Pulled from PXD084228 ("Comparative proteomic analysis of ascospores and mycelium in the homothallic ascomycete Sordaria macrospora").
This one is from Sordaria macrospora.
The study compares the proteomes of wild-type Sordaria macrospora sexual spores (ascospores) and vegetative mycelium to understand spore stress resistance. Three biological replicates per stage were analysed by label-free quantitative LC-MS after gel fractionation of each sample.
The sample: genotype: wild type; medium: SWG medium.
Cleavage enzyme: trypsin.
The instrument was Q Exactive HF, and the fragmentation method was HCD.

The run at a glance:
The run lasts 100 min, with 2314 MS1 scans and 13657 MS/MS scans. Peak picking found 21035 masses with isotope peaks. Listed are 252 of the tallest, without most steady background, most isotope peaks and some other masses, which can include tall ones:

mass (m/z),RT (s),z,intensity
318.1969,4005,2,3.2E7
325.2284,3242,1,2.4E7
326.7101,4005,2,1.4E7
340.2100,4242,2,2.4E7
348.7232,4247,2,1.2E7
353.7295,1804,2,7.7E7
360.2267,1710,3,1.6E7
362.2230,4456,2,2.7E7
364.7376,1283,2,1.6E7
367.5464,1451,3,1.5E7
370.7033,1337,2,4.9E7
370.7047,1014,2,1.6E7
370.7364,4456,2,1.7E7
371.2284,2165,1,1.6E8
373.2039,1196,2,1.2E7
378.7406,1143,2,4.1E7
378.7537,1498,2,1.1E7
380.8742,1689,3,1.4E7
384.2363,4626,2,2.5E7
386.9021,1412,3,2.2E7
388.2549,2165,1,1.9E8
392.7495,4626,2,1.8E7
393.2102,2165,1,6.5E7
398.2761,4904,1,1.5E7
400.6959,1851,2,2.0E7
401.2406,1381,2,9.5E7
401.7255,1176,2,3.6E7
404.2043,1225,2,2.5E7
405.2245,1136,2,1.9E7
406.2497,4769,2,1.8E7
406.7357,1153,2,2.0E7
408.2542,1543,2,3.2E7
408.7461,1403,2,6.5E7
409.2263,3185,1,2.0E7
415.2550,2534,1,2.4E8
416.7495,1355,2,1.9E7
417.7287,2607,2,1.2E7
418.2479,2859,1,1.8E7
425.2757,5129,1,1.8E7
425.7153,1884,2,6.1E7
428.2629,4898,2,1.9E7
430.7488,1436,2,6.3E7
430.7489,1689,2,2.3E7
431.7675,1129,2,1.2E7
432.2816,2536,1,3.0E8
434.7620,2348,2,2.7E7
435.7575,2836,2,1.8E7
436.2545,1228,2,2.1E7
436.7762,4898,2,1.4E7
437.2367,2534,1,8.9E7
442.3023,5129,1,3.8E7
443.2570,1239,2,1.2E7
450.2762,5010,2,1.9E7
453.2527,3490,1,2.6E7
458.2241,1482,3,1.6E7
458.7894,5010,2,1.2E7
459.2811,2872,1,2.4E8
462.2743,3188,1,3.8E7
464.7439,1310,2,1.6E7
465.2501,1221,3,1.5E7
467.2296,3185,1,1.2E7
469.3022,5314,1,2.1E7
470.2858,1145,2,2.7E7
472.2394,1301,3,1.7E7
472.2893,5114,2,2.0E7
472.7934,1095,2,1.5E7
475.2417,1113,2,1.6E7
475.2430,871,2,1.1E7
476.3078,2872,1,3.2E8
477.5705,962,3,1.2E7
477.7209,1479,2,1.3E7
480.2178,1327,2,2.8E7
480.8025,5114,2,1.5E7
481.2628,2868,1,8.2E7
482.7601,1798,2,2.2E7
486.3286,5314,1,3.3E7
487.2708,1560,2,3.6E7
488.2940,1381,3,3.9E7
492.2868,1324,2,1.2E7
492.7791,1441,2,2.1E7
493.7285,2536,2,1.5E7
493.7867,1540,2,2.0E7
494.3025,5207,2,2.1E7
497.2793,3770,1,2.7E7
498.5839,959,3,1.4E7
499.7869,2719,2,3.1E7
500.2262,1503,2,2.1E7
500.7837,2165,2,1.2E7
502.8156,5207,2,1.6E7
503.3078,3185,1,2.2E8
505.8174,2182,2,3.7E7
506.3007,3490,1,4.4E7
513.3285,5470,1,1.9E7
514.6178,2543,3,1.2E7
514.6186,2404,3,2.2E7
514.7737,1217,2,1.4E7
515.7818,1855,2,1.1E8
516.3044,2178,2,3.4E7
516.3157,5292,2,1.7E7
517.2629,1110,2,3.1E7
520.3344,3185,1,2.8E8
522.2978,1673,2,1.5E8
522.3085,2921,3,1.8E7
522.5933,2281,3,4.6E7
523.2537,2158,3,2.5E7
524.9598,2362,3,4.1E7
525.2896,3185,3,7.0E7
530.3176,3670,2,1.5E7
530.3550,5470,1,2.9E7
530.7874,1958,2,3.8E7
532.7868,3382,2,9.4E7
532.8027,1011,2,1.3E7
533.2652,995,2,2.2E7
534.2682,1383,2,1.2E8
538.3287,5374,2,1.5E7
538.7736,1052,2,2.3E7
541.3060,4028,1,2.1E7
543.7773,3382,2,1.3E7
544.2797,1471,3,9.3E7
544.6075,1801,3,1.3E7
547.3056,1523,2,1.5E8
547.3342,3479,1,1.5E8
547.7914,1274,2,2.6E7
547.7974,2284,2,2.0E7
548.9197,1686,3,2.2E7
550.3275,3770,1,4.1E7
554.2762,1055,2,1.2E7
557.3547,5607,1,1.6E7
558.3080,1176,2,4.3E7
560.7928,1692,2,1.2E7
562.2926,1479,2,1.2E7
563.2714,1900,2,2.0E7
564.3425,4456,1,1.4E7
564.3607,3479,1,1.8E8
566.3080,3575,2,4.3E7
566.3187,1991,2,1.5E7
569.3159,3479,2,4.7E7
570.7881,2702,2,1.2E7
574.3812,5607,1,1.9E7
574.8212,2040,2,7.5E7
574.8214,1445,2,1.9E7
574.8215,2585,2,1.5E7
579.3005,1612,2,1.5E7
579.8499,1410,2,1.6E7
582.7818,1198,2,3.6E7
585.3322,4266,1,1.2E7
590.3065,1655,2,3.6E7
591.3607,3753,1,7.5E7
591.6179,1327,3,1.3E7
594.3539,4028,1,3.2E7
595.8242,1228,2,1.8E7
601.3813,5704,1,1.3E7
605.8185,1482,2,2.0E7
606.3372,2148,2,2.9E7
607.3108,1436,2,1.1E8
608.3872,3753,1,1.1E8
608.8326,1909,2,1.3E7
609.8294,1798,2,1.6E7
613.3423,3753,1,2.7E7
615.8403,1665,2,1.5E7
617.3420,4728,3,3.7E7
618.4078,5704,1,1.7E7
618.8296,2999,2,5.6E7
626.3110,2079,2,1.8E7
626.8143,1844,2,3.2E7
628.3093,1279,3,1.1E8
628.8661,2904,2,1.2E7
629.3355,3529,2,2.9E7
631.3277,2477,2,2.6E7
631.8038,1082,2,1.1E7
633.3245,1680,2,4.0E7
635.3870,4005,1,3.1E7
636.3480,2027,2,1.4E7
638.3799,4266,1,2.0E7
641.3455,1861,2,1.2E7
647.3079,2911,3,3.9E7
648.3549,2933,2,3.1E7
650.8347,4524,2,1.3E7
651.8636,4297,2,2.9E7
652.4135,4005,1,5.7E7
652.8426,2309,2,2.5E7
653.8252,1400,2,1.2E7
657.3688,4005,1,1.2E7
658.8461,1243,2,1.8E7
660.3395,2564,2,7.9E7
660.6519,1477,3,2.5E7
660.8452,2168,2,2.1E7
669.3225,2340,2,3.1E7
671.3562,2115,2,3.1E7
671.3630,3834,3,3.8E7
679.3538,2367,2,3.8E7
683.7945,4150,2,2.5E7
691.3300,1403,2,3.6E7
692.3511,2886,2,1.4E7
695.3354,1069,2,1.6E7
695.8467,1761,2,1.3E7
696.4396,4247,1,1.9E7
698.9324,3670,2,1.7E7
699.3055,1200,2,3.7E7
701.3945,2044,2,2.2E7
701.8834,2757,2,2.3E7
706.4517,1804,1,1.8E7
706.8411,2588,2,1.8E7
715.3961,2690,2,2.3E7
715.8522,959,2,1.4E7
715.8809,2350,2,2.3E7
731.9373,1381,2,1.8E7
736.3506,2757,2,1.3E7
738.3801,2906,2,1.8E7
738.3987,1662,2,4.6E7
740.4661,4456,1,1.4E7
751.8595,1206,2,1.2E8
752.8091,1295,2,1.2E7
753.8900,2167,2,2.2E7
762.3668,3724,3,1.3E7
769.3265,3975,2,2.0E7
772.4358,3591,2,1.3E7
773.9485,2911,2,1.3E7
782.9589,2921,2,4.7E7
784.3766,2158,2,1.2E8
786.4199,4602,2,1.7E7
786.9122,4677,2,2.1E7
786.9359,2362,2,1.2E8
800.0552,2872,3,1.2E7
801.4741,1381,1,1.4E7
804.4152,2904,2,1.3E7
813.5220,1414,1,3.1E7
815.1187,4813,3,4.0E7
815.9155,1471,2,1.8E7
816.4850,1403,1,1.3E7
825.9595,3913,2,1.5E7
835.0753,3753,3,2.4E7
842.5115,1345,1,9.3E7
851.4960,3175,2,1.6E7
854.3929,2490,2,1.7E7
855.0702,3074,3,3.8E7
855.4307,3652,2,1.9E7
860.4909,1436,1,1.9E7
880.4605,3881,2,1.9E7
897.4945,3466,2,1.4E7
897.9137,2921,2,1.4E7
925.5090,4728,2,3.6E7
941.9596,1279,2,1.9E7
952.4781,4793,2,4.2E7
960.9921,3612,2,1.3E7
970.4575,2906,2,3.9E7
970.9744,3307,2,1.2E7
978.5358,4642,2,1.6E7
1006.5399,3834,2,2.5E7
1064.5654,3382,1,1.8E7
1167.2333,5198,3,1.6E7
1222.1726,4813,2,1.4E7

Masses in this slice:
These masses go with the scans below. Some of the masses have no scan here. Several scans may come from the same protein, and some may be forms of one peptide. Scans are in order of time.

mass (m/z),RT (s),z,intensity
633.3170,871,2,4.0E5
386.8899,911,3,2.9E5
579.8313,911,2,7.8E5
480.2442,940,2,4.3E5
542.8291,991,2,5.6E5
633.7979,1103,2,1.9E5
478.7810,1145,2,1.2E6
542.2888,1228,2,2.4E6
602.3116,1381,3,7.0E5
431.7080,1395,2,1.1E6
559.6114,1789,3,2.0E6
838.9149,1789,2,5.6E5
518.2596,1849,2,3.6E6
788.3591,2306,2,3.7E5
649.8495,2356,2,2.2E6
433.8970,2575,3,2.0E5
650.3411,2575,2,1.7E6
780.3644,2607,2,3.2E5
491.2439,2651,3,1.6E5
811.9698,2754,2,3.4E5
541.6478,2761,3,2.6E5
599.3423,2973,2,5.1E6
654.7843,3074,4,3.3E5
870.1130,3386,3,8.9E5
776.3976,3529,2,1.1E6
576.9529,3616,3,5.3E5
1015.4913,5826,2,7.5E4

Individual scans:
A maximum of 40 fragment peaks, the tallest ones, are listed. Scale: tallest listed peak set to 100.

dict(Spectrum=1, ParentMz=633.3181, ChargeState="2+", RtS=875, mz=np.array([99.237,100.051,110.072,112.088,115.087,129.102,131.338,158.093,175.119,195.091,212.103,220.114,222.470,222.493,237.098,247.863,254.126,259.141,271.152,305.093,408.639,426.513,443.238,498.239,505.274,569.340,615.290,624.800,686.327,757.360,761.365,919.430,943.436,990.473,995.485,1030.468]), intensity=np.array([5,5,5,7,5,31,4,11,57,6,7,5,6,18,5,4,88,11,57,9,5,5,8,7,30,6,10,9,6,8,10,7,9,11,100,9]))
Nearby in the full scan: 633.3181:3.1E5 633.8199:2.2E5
Matched peaks: 995.485 (y9), 254.126 (b2-NH3), 175.119 (y1), 271.152 (b2), 505.274 (y5), 158.093 (y1-NH3), 990.473 (b9), 259.141 (y2-NH3), 615.290 (b5-NH3), 761.365 (b6), 624.800 (prec-NH3 2+), 919.430 (b8), 498.239 (y9 2+), 112.088 (immonium R-NH3)
Shortlist:
#1 NRPTYESAATR: 0.99

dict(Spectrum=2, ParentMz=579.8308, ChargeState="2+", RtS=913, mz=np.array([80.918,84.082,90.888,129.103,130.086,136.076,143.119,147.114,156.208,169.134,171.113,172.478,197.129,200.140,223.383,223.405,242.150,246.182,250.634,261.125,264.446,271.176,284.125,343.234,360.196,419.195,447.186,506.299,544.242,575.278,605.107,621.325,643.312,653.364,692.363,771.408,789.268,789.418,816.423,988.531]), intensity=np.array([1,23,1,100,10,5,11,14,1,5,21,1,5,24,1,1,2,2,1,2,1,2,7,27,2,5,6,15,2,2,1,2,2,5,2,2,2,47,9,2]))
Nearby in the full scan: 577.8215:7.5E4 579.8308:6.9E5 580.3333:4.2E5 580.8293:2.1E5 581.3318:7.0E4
Matched peaks: 129.103 (y1-H2O), 789.418 (y7), 343.234 (y3), 200.140 (int. AK), 84.082 (immonium K-NH3), 171.113 (b2), 506.299 (y4), 147.114 (y1), 143.119 (a2), 130.086 (y1-NH3), 816.423 (b8), 284.125 (int. PAD), 447.186 (int. PADY), 136.076 (immonium Y), 653.364 (b7), 169.134 (int. PV-CO), 197.129 (int. PV), 271.176 (int. AAK), 544.242 (int. PADYP), 692.363 (y6), 771.408 (y7-H2O), 261.125 (int. YP), 643.312 (int. PADYPV), 242.150 (b3), 246.182 (y2), 621.325 (y5), 360.196 (int. YPV)
Shortlist:
#1 VAAKPADYPVK: 0.99

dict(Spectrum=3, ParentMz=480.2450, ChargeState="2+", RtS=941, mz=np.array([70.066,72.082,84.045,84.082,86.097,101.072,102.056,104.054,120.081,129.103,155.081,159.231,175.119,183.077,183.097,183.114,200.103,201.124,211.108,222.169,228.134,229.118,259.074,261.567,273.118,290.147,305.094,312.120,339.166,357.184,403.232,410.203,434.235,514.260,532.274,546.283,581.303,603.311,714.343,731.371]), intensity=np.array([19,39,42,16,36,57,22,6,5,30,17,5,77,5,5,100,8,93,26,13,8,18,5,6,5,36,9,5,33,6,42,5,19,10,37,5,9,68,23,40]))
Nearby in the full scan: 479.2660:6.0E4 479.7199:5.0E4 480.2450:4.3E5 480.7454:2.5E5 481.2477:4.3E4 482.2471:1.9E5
Matched peaks: 201.124 (a2), 175.119 (y1), 603.311 (y5), 101.072 (immonium Q), 403.232 (y3), 84.045 (immonium E-H2O), 731.371 (y6), 72.082 (immonium V), 532.274 (y4), 290.147 (y2), 86.097 (immonium L/I), 339.166 (b3-H2O), 211.108 (b2-H2O), 714.343 (y6-NH3), 102.056 (a1), 229.118 (b2), 514.260 (y4-H2O), 228.134 (int. VQ), 200.103 (int. QA), 357.184 (y6-H2O 2+), 273.118 (y2-NH3), 410.203 (b4-H2O)
Shortlist:
#1 EVQAEIDR: 0.99

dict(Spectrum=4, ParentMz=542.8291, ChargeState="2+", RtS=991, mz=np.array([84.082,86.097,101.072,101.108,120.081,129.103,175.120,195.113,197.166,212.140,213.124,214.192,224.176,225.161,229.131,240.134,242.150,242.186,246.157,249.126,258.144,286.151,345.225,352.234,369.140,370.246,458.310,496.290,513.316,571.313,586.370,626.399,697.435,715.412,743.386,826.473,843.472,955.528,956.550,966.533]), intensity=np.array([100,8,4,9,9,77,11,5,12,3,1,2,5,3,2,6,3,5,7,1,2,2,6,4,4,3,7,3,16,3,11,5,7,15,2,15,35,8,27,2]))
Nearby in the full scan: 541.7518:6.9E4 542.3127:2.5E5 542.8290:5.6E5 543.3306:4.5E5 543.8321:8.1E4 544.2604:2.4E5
Matched peaks: 84.082 (immonium K-NH3), 843.472 (y7), 956.550 (y8), 715.412 (y6), 175.120 (y1), 586.370 (y5), 101.108 (a1), 86.097 (immonium L/I), 246.157 (y2), 458.310 (y4), 345.225 (y3), 242.186 (b2), 224.176 (b2-H2O), 101.072 (immonium Q), 352.234 (b3-H2O), 370.246 (b3), 225.161 (b2-NH3), 229.131 (y2-NH3), 214.192 (a2)
Shortlist:
#1 KLQEQLVAR: 0.99
Likely interfering peptide: KEEALPIRQ (2+, m/z 542.31): 258.144 (b2), 513.316 (y4), 571.313 (b5), 626.399 (y5), 697.435 (y6), 955.528 (y8)

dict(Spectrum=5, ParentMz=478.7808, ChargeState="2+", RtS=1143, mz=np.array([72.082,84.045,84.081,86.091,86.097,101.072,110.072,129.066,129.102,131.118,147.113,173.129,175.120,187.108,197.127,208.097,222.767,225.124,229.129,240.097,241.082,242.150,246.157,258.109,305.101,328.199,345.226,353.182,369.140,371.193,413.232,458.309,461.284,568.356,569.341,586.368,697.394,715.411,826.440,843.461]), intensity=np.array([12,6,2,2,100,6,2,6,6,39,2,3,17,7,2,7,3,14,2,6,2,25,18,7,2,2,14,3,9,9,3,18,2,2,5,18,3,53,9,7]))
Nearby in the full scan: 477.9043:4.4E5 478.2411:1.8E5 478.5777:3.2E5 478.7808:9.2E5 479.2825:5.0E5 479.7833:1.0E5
Against scan 4, this peptide measures about 128.10 Da lighter. The peaks in common include that scan's y1, y2, y3, y4, y5 and y6. Moved by the same mass: that scan's b3 to 242.150 (b2 here).
Matched peaks: 86.097 (immonium L/I), 715.411 (y6), 242.150 (b2), 458.309 (y4), 586.368 (y5), 246.157 (y2), 175.120 (y1), 225.124 (b2-NH3), 345.226 (y3), 72.082 (immonium V), 826.440 (y7-NH3), 371.193 (b3), 258.109 (int. QE), 84.045 (immonium E-H2O), 101.072 (immonium Q), 240.097 (int. QE-H2O), 569.341 (y5-NH3), 353.182 (b3-H2O), 697.394 (y6-H2O), 413.232 (y7-H2O 2+), 229.129 (y2-NH3), 328.199 (y3-NH3)
Shortlist:
#1 LQEQLVAR: 0.99

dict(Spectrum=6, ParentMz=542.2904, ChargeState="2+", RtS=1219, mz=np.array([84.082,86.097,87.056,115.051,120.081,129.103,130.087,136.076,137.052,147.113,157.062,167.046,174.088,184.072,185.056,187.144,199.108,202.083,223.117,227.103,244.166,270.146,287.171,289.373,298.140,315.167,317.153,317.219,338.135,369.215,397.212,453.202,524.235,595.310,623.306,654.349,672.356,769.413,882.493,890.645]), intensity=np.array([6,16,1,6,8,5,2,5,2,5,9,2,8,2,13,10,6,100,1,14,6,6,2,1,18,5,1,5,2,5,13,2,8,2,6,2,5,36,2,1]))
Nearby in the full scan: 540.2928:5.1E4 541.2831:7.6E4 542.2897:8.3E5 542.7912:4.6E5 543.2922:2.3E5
Matched peaks: 202.083 (b2), 769.413 (y7), 298.140 (b3-NH3), 86.097 (immonium L/I), 227.103 (int. PE), 185.056 (b2-NH3), 397.212 (int. PEAV), 174.088 (a2), 524.235 (b5-NH3), 199.108 (int. PE-CO), 623.306 (int. PEPEAV), 84.082 (immonium K-NH3), 317.219 (y3), 672.356 (y6), 147.113 (y1), 129.103 (y1-H2O), 315.167 (b3), 654.349 (y6-H2O), 130.087 (y1-NH3), 453.202 (int. PEPE), 882.493 (y8), 184.072 (b2-H2O), 287.171 (a3), 87.056 (immonium N)
Shortlist:
#1 SNLPEPEAVK: 0.99

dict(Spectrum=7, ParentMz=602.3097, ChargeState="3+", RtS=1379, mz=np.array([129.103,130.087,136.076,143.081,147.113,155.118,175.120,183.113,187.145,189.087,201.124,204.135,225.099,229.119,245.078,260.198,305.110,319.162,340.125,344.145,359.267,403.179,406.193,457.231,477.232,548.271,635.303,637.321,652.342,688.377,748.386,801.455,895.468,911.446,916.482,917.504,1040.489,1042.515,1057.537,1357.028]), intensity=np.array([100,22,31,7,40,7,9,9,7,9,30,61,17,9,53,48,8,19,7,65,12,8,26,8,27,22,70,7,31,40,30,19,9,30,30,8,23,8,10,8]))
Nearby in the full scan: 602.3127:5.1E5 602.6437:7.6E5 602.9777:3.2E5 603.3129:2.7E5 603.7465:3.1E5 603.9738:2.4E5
Matched peaks: 129.103 (y1-H2O), 635.303 (y7), 204.135 (y2), 147.113 (y1), 652.342 (b6), 136.076 (immonium Y), 748.386 (y8), 201.124 (int. IS), 911.446 (y9), 477.232 (y5), 406.193 (y4), 1040.489 (y10), 548.271 (y6), 130.087 (y1-NH3), 319.162 (y3), 225.099 (int. SH), 1057.537 (b9), 183.113 (b2-NH3), 229.119 (int. ID), 340.125 (int. DSH), 143.081 (int. AA)
Shortlist:
#1 KAIDSHLEYISAASDGK: 0.99

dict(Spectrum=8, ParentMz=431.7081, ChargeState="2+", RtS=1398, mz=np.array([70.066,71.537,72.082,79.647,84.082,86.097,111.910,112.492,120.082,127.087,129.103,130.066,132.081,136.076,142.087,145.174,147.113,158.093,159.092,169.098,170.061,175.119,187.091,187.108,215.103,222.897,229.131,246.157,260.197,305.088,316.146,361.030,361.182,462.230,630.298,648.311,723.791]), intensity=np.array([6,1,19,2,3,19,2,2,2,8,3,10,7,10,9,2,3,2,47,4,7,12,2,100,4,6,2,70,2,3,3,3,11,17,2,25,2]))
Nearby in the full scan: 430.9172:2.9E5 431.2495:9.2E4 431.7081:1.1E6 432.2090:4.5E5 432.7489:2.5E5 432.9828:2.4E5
Matched peaks: 187.108 (a2), 246.157 (y2), 159.092 (immonium W), 648.311 (y5), 72.082 (immonium V), 462.230 (y4), 175.119 (y1), 361.182 (y3), 215.103 (b2), 316.146 (y5-NH3 2+), 158.093 (y1-NH3), 229.131 (y2-NH3), 630.298 (y5-H2O)
Shortlist:
#1 DVWTDAR: 0.98

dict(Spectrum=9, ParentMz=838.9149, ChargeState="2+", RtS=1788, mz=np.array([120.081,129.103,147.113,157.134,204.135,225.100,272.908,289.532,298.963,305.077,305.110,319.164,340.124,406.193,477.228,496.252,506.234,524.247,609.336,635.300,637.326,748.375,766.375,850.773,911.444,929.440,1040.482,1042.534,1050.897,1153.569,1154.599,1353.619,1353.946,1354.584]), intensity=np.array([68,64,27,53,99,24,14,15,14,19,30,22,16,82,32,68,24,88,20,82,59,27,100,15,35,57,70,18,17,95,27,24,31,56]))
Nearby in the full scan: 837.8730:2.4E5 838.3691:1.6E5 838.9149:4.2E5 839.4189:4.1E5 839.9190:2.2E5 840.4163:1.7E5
Compared with scan 7, the neutral mass is about 128.09 Da lighter. Shared peaks include that scan's y2, y3, y4, y5, y7, y8, y9 and y10. Moved by the same mass: scan 7's b6 to 524.247 (b5 here), b9 to 929.440 (b8 here).
Matched peaks: 766.375 (b7), 204.135 (y2), 1153.569 (y11), 524.247 (b5), 635.300 (y7), 406.193 (y4), 1040.482 (y10), 496.252 (a5), 129.103 (y1-H2O), 637.326 (b6), 929.440 (b8), 157.134 (a2), 911.444 (y9), 477.228 (y5), 748.375 (y8), 147.113 (y1), 506.234 (b5-H2O), 225.100 (int. SH), 319.164 (y3), 609.336 (a6), 1042.534 (b9), 340.124 (int. DSH)
Shortlist:
#1 AIDSHLEYISAASDGK: 0.99

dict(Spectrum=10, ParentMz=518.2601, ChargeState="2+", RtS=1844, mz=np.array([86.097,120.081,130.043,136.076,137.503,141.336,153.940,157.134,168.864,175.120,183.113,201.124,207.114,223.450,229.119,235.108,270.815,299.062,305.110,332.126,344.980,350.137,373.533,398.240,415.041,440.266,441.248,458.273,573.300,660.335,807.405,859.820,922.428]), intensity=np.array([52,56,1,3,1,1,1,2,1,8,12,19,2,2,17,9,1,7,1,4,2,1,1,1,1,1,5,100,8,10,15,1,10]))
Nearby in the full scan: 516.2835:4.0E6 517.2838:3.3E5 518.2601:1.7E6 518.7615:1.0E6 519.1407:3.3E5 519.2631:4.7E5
Matched peaks: 458.273 (y4), 120.081 (immonium F), 86.097 (immonium L/I), 201.124 (a2), 229.119 (b2), 807.405 (y7), 660.335 (y6), 922.428 (y8), 235.108 (int. FS), 175.120 (y1), 573.300 (y5), 441.248 (y4-NH3), 332.126 (int. DFS-H2O), 207.114 (int. FS-CO), 350.137 (int. DFS), 440.266 (y4-H2O)
Shortlist:
#1 LDFSDPSVR: 0.99

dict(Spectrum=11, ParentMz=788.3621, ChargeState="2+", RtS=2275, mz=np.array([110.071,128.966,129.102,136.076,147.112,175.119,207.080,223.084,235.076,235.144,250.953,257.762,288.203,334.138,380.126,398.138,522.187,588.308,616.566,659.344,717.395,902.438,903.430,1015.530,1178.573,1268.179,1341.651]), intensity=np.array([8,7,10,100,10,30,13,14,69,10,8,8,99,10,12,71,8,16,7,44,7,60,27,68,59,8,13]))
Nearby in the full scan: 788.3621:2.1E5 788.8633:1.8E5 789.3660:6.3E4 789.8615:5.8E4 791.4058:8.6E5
Matched peaks: 136.076 (immonium Y), 288.203 (y2), 398.138 (b3), 235.076 (b2), 1015.530 (y9), 902.438 (y8), 1178.573 (y10), 659.344 (y6), 175.119 (y1), 588.308 (y5), 207.080 (a2), 1341.651 (y11), 380.126 (b3-H2O), 334.138 (b3-CH4SO)
Shortlist:
#1 M[Oxidation]SYYLNEAANDLR: 0.99

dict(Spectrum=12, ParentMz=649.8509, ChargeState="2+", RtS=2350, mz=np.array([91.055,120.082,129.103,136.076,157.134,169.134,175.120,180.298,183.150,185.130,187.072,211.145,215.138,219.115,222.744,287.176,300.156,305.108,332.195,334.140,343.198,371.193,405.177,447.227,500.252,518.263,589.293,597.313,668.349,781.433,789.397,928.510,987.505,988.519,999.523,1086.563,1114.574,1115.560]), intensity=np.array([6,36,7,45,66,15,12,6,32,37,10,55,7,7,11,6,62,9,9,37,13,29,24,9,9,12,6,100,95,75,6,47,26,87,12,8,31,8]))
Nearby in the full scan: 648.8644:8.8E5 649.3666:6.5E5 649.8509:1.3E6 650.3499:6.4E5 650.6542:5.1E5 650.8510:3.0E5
Matched peaks: 597.313 (y6), 668.349 (y7), 781.433 (y8), 157.134 (a2), 300.156 (b3), 928.510 (y9), 334.140 (int. DAF), 185.130 (b2), 120.082 (immonium F), 1114.574 (y11), 371.193 (b4), 343.198 (a4), 175.120 (y1), 518.263 (b5), 187.072 (int. DA), 332.195 (int. AFI), 447.227 (int. IDAF), 219.115 (int. AF)
Shortlist:
#1 AIDAFIAPNGPGR: 0.99

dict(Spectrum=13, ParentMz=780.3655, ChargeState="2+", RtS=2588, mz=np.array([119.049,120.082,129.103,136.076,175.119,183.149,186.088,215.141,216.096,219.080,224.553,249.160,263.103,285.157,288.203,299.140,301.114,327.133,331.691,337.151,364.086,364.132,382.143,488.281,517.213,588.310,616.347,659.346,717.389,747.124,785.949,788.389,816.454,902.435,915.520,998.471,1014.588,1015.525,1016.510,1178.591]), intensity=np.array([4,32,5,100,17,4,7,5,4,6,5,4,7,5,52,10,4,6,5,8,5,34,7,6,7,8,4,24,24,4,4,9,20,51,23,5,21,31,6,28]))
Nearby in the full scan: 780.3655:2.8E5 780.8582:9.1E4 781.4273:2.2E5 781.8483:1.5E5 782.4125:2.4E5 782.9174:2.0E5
Relative to scan 11, the neutral mass is about 15.99 Da lighter. Recurring here: that scan's y1, y2, y5, y6, y8, y9 and y10. Moved by the same mass: scan 11's b2 to 219.080, b3 to 382.143.
Matched peaks: 136.076 (immonium Y), 288.203 (y2), 902.435 (y8), 364.132 (b3-H2O), 1015.525 (y9), 1178.591 (y10), 659.346 (y6), 175.119 (y1), 299.140 (int. YY-CO), 788.389 (y7), 588.310 (y5), 382.143 (b3), 186.088 (int. AN), 327.133 (int. YY), 219.080 (b2), 301.114 (int. AND)
Shortlist:
#1 MSYYLNEAANDLR: 0.99

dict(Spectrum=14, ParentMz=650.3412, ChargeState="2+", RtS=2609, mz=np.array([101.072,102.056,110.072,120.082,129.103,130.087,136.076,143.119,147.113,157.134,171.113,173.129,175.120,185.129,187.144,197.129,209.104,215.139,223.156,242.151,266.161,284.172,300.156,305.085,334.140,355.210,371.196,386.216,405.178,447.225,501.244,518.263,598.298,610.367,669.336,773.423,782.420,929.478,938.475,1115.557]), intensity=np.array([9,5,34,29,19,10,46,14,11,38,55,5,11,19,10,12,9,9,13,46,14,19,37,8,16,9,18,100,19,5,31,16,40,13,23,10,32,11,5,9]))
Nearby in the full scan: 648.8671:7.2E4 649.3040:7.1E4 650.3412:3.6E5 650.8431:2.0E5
Compared with scan 12, the neutral mass is about 0.98 Da heavier. The peaks in common include scan 12's b2, b3, b4, b5 and y1. Moved by the same mass: that scan's y6 to 598.298, y7 to 669.336, y8 to 782.420, y11 to 1115.557.
Matched peaks: 386.216 (y4), 598.298 (y6), 157.134 (a2), 300.156 (b3), 782.420 (y8), 501.244 (y5), 120.082 (immonium F), 669.336 (y7), 185.129 (b2), 371.196 (b4), 518.263 (b5), 334.140 (int. DAF), 175.120 (y1), 1115.557 (y11), 447.225 (int. IDAF)
Shortlist:
#1 AIDAFIAPN[Deamidated]GPGR: 0.99

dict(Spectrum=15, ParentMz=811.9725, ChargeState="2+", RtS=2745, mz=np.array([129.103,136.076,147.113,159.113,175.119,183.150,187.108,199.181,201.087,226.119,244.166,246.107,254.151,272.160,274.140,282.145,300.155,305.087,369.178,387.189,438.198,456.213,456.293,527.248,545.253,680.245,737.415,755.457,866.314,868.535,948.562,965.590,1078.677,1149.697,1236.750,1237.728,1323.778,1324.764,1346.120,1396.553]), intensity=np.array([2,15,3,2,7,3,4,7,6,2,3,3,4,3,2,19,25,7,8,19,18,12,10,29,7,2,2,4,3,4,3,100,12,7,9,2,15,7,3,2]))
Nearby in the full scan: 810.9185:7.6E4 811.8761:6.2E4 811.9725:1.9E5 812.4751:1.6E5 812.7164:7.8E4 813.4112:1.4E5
Matched peaks: 965.590 (y9), 527.248 (b6-H2O), 300.155 (b3), 282.145 (b3-H2O), 387.189 (b4), 1323.778 (y13), 456.213 (b5-H2O), 1078.677 (y10), 456.293 (y4), 1236.750 (y12), 369.178 (b4-H2O), 175.119 (y1), 1149.697 (y11), 545.253 (b6), 201.087 (b2), 187.108 (int. SV), 755.457 (y7), 868.535 (y8), 948.562 (y9-NH3), 272.160 (a3), 246.107 (int. SSA), 159.113 (int. SV-CO), 274.140 (int. SVS)
Shortlist:
#1 [Acetyl]-ASVSSALPIGNKPALR: 0.99

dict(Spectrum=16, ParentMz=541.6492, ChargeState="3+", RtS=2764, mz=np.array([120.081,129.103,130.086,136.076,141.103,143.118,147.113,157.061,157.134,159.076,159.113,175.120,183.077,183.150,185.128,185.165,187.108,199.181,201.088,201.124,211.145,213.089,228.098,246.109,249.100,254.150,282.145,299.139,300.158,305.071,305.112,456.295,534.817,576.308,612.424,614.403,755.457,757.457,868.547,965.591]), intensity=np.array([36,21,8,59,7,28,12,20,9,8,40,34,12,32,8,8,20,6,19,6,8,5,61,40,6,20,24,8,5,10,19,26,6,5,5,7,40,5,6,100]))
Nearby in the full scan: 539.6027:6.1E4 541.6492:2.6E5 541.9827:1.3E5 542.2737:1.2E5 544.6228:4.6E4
Same neutral mass as scan 15, in a different charge state and at about the same time. Recurring here: that scan's b2, b3, y1, y4, y7, y8 and y9.
Matched peaks: 965.591 (y9), 228.098 (int. SSA-H2O), 246.109 (int. SSA), 755.457 (y7), 175.120 (y1), 456.295 (y4), 282.145 (b3-H2O), 201.088 (b2), 183.077 (b2-H2O), 868.547 (y8), 300.158 (b3)
Shortlist:
#1 [Acetyl]-ASVSSALPIGNKPALR: 0.90

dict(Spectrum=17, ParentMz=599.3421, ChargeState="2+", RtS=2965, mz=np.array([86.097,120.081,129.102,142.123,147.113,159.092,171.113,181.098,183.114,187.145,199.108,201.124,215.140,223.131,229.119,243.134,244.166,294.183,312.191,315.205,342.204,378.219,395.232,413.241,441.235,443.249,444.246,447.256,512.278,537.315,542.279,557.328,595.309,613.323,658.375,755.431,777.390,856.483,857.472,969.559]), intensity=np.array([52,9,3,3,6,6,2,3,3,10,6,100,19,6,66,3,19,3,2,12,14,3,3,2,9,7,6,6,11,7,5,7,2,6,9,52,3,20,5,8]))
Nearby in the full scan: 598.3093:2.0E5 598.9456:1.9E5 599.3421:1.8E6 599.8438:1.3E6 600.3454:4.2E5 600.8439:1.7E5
Matched peaks: 201.124 (a2), 229.119 (b2), 86.097 (immonium L/I), 755.431 (y7), 856.483 (y8), 215.140 (int. LT), 244.166 (y2), 342.204 (b3), 315.205 (y3), 187.145 (int. LT-CO), 658.375 (y6), 441.235 (int. PTLE), 969.559 (y9), 443.249 (b4), 557.328 (y5), 199.108 (int. TP), 147.113 (y1), 444.246 (y4), 181.098 (int. TP-H2O), 294.183 (int. LTP-H2O), 243.134 (int. LE), 129.102 (y1-H2O), 378.219 (y7 2+), 171.113 (int. TP-CO), 312.191 (int. LTP), 413.241 (int. LTPT)
Shortlist:
#1 DLLTPTLEAPK: 0.99

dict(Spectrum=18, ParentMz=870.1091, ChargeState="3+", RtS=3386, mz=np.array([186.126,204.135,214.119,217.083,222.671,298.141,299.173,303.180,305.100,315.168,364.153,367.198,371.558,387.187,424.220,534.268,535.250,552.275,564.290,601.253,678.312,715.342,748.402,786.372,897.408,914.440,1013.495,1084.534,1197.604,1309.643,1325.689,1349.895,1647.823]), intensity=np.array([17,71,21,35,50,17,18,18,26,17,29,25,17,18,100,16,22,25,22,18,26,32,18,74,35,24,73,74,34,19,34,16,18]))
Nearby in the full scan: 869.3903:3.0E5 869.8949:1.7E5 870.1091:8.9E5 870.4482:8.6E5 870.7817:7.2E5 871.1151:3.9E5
Matched peaks: 424.220 (y4), 1084.534 (y10), 786.372 (y7), 1013.495 (y9), 204.135 (y2), 217.083 (int. TD), 897.408 (y8-NH3), 1197.604 (y11), 1325.689 (y12), 715.342 (y6), 364.153 (int. TDF), 552.275 (y5), 367.198 (y3), 914.440 (y8), 535.250 (y5-NH3), 214.119 (int. NV), 387.187 (b4), 1647.823 (y15), 299.173 (int. IGQ), 315.168 (int. TNV), 186.126 (y2-H2O), 534.268 (y10-NH3 2+)
Shortlist:
#1 AVTDFTNVIGQHQLAVQAYQGYGK: 0.99

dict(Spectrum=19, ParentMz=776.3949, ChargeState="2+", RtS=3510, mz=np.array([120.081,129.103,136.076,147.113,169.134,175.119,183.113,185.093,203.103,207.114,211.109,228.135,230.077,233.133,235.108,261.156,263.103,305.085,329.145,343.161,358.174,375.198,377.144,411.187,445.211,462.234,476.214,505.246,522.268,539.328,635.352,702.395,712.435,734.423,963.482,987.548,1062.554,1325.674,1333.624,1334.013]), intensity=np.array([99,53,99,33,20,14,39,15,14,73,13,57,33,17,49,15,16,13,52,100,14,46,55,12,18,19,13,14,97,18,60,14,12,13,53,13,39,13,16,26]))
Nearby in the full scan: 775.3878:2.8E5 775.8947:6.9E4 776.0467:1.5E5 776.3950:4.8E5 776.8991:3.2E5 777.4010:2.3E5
Matched peaks: 343.161 (b3), 120.081 (immonium F), 522.268 (y4), 635.352 (y5), 228.135 (b2), 377.144 (int. NDF), 963.482 (y8), 129.103 (y1-H2O), 329.145 (int. VND), 235.108 (int. DF-CO), 375.198 (y3), 1062.554 (y9), 230.077 (int. ND), 147.113 (y1), 263.103 (int. DF), 261.156 (y2), 505.246 (y4-NH3), 358.174 (y3-NH3), 211.109 (b2-NH3), 476.214 (int. NDFV), 734.423 (y6)
Shortlist:
#1 LNDFVNDVIFNNK: 0.99

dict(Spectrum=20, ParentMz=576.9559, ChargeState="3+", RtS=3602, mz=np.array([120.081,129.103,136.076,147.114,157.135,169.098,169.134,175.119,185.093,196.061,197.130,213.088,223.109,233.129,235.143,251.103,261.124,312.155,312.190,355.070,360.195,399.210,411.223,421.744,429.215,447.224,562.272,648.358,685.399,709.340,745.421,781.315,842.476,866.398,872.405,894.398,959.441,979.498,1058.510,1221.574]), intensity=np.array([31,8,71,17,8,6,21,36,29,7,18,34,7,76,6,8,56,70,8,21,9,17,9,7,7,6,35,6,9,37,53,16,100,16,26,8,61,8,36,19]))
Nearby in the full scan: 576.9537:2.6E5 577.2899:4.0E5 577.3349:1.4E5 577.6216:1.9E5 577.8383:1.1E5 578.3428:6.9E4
Matched peaks: 233.129 (int. PY-CO), 136.076 (immonium Y), 312.155 (b3), 959.441 (y7), 261.124 (int. PY), 709.340 (y5), 175.119 (y1), 1058.510 (y8), 562.272 (y4), 213.088 (b2), 120.081 (immonium F), 185.093 (a2), 872.405 (y6), 169.134 (int. PV-CO), 1221.574 (y9), 197.130 (int. PV), 399.210 (y3), 411.223 (b4), 360.195 (int. VPY), 251.103 (int. SY), 223.109 (int. SY-CO), 447.224 (int. PYVS)
Shortlist:
#1 DPVVPYVSYFYSHR: 0.99

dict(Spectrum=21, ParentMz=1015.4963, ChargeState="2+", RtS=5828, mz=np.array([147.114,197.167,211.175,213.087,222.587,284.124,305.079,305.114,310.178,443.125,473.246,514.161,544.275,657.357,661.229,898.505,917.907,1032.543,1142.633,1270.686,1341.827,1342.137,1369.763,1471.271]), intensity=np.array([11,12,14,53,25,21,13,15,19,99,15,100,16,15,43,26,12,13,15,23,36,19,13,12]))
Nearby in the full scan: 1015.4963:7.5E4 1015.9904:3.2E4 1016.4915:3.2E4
Matched peaks: 514.161 (b5), 443.125 (b4), 213.087 (int. PD), 661.229 (b6), 898.505 (y7), 1270.686 (y10), 284.124 (int. PDA), 310.178 (y2), 544.275 (y4), 657.357 (y5), 1142.633 (y9), 473.246 (y3), 1369.763 (y11), 147.114 (y1)
Shortlist:
#1 C[Pyro-carbamidomethyl]SPDAFVQMIIQLAYYK: 0.70
#2 anything else: 0.30

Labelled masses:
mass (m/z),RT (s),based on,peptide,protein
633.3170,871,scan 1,NRPTYESAATR,"Carnitine O-acetyltransferase, mitochondrial (A0A8S9A5W8)"
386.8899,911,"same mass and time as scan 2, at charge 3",VAAKPADYPVK,"Carnitine O-acetyltransferase, mitochondrial (A0A8S9A5W8)"
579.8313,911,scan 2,VAAKPADYPVK,"Carnitine O-acetyltransferase, mitochondrial (A0A8S9A5W8)"
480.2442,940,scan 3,EVQAEIDR,"Carnitine O-acetyltransferase, mitochondrial (A0A8S9A5W8)"
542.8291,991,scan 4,KLQEQLVAR,"Carnitine O-acetyltransferase, mitochondrial (A0A8S9A5W8)"
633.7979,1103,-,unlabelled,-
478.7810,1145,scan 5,LQEQLVAR,"Carnitine O-acetyltransferase, mitochondrial (A0A8S9A5W8)"
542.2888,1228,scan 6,SNLPEPEAVK,"Carnitine O-acetyltransferase, mitochondrial (A0A8S9A5W8)"
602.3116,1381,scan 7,KAIDSHLEYISAASDGK,"Carnitine O-acetyltransferase, mitochondrial (A0A8S9A5W8)"
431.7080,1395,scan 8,DVWTDAR,"Carnitine O-acetyltransferase, mitochondrial (A0A8S9A5W8)"
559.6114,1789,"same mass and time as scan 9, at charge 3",AIDSHLEYISAASDGK,"Carnitine O-acetyltransferase, mitochondrial (A0A8S9A5W8)"
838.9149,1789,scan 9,AIDSHLEYISAASDGK,"Carnitine O-acetyltransferase, mitochondrial (A0A8S9A5W8)"
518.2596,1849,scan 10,LDFSDPSVR,"Carnitine O-acetyltransferase, mitochondrial (A0A8S9A5W8)"
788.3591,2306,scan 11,M[Oxidation]SYYLNEAANDLR,"Carnitine O-acetyltransferase, mitochondrial (A0A8S9A5W8)"
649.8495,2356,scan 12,AIDAFIAPNGPGR,"Carnitine O-acetyltransferase, mitochondrial (A0A8S9A5W8)"
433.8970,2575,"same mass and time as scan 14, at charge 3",AIDAFIAPN[Deamidated]GPGR,"Carnitine O-acetyltransferase, mitochondrial (A0A8S9A5W8)"
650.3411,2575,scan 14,AIDAFIAPN[Deamidated]GPGR,"Carnitine O-acetyltransferase, mitochondrial (A0A8S9A5W8)"
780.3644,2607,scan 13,MSYYLNEAANDLR,"Carnitine O-acetyltransferase, mitochondrial (A0A8S9A5W8)"
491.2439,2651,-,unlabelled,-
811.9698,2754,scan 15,[Acetyl]-ASVSSALPIGNKPALR,Fatty acid desaturase domain-containing protein (A0A8S8ZWD9)
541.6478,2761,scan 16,[Acetyl]-ASVSSALPIGNKPALR,Fatty acid desaturase domain-containing protein (A0A8S8ZWD9)
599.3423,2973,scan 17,DLLTPTLEAPK,"Carnitine O-acetyltransferase, mitochondrial (A0A8S9A5W8)"
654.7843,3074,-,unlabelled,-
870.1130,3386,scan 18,AVTDFTNVIGQHQLAVQAYQGYGK,"Carnitine O-acetyltransferase, mitochondrial (A0A8S9A5W8)"
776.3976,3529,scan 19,LNDFVNDVIFNNK,"Carnitine O-acetyltransferase, mitochondrial (A0A8S9A5W8)"
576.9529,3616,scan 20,DPVVPYVSYFYSHR,"Carnitine O-acetyltransferase, mitochondrial (A0A8S9A5W8)"
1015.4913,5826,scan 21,C[Pyro-carbamidomethyl]SPDAFVQMIIQLAYYK (uncertain),"Carnitine O-acetyltransferase, mitochondrial (A0A8S9A5W8), if the peptide is right"

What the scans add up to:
- Scans 1, 2, 3, 4, 5, 6, 7, 8, 9, 10, 11, 12, 13, 14, 17, 18, 19 and 20: 16 peptides of Carnitine O-acetyltransferase, mitochondrial (SMACR_01845, A0A8S9A5W8). These scans cover residues 99-120, 144-157, 212-222, 283-289, 371-402, 408-439, 468-478, 518-534 and 618-641 of its 644 residues. Scan 21 may belong here too.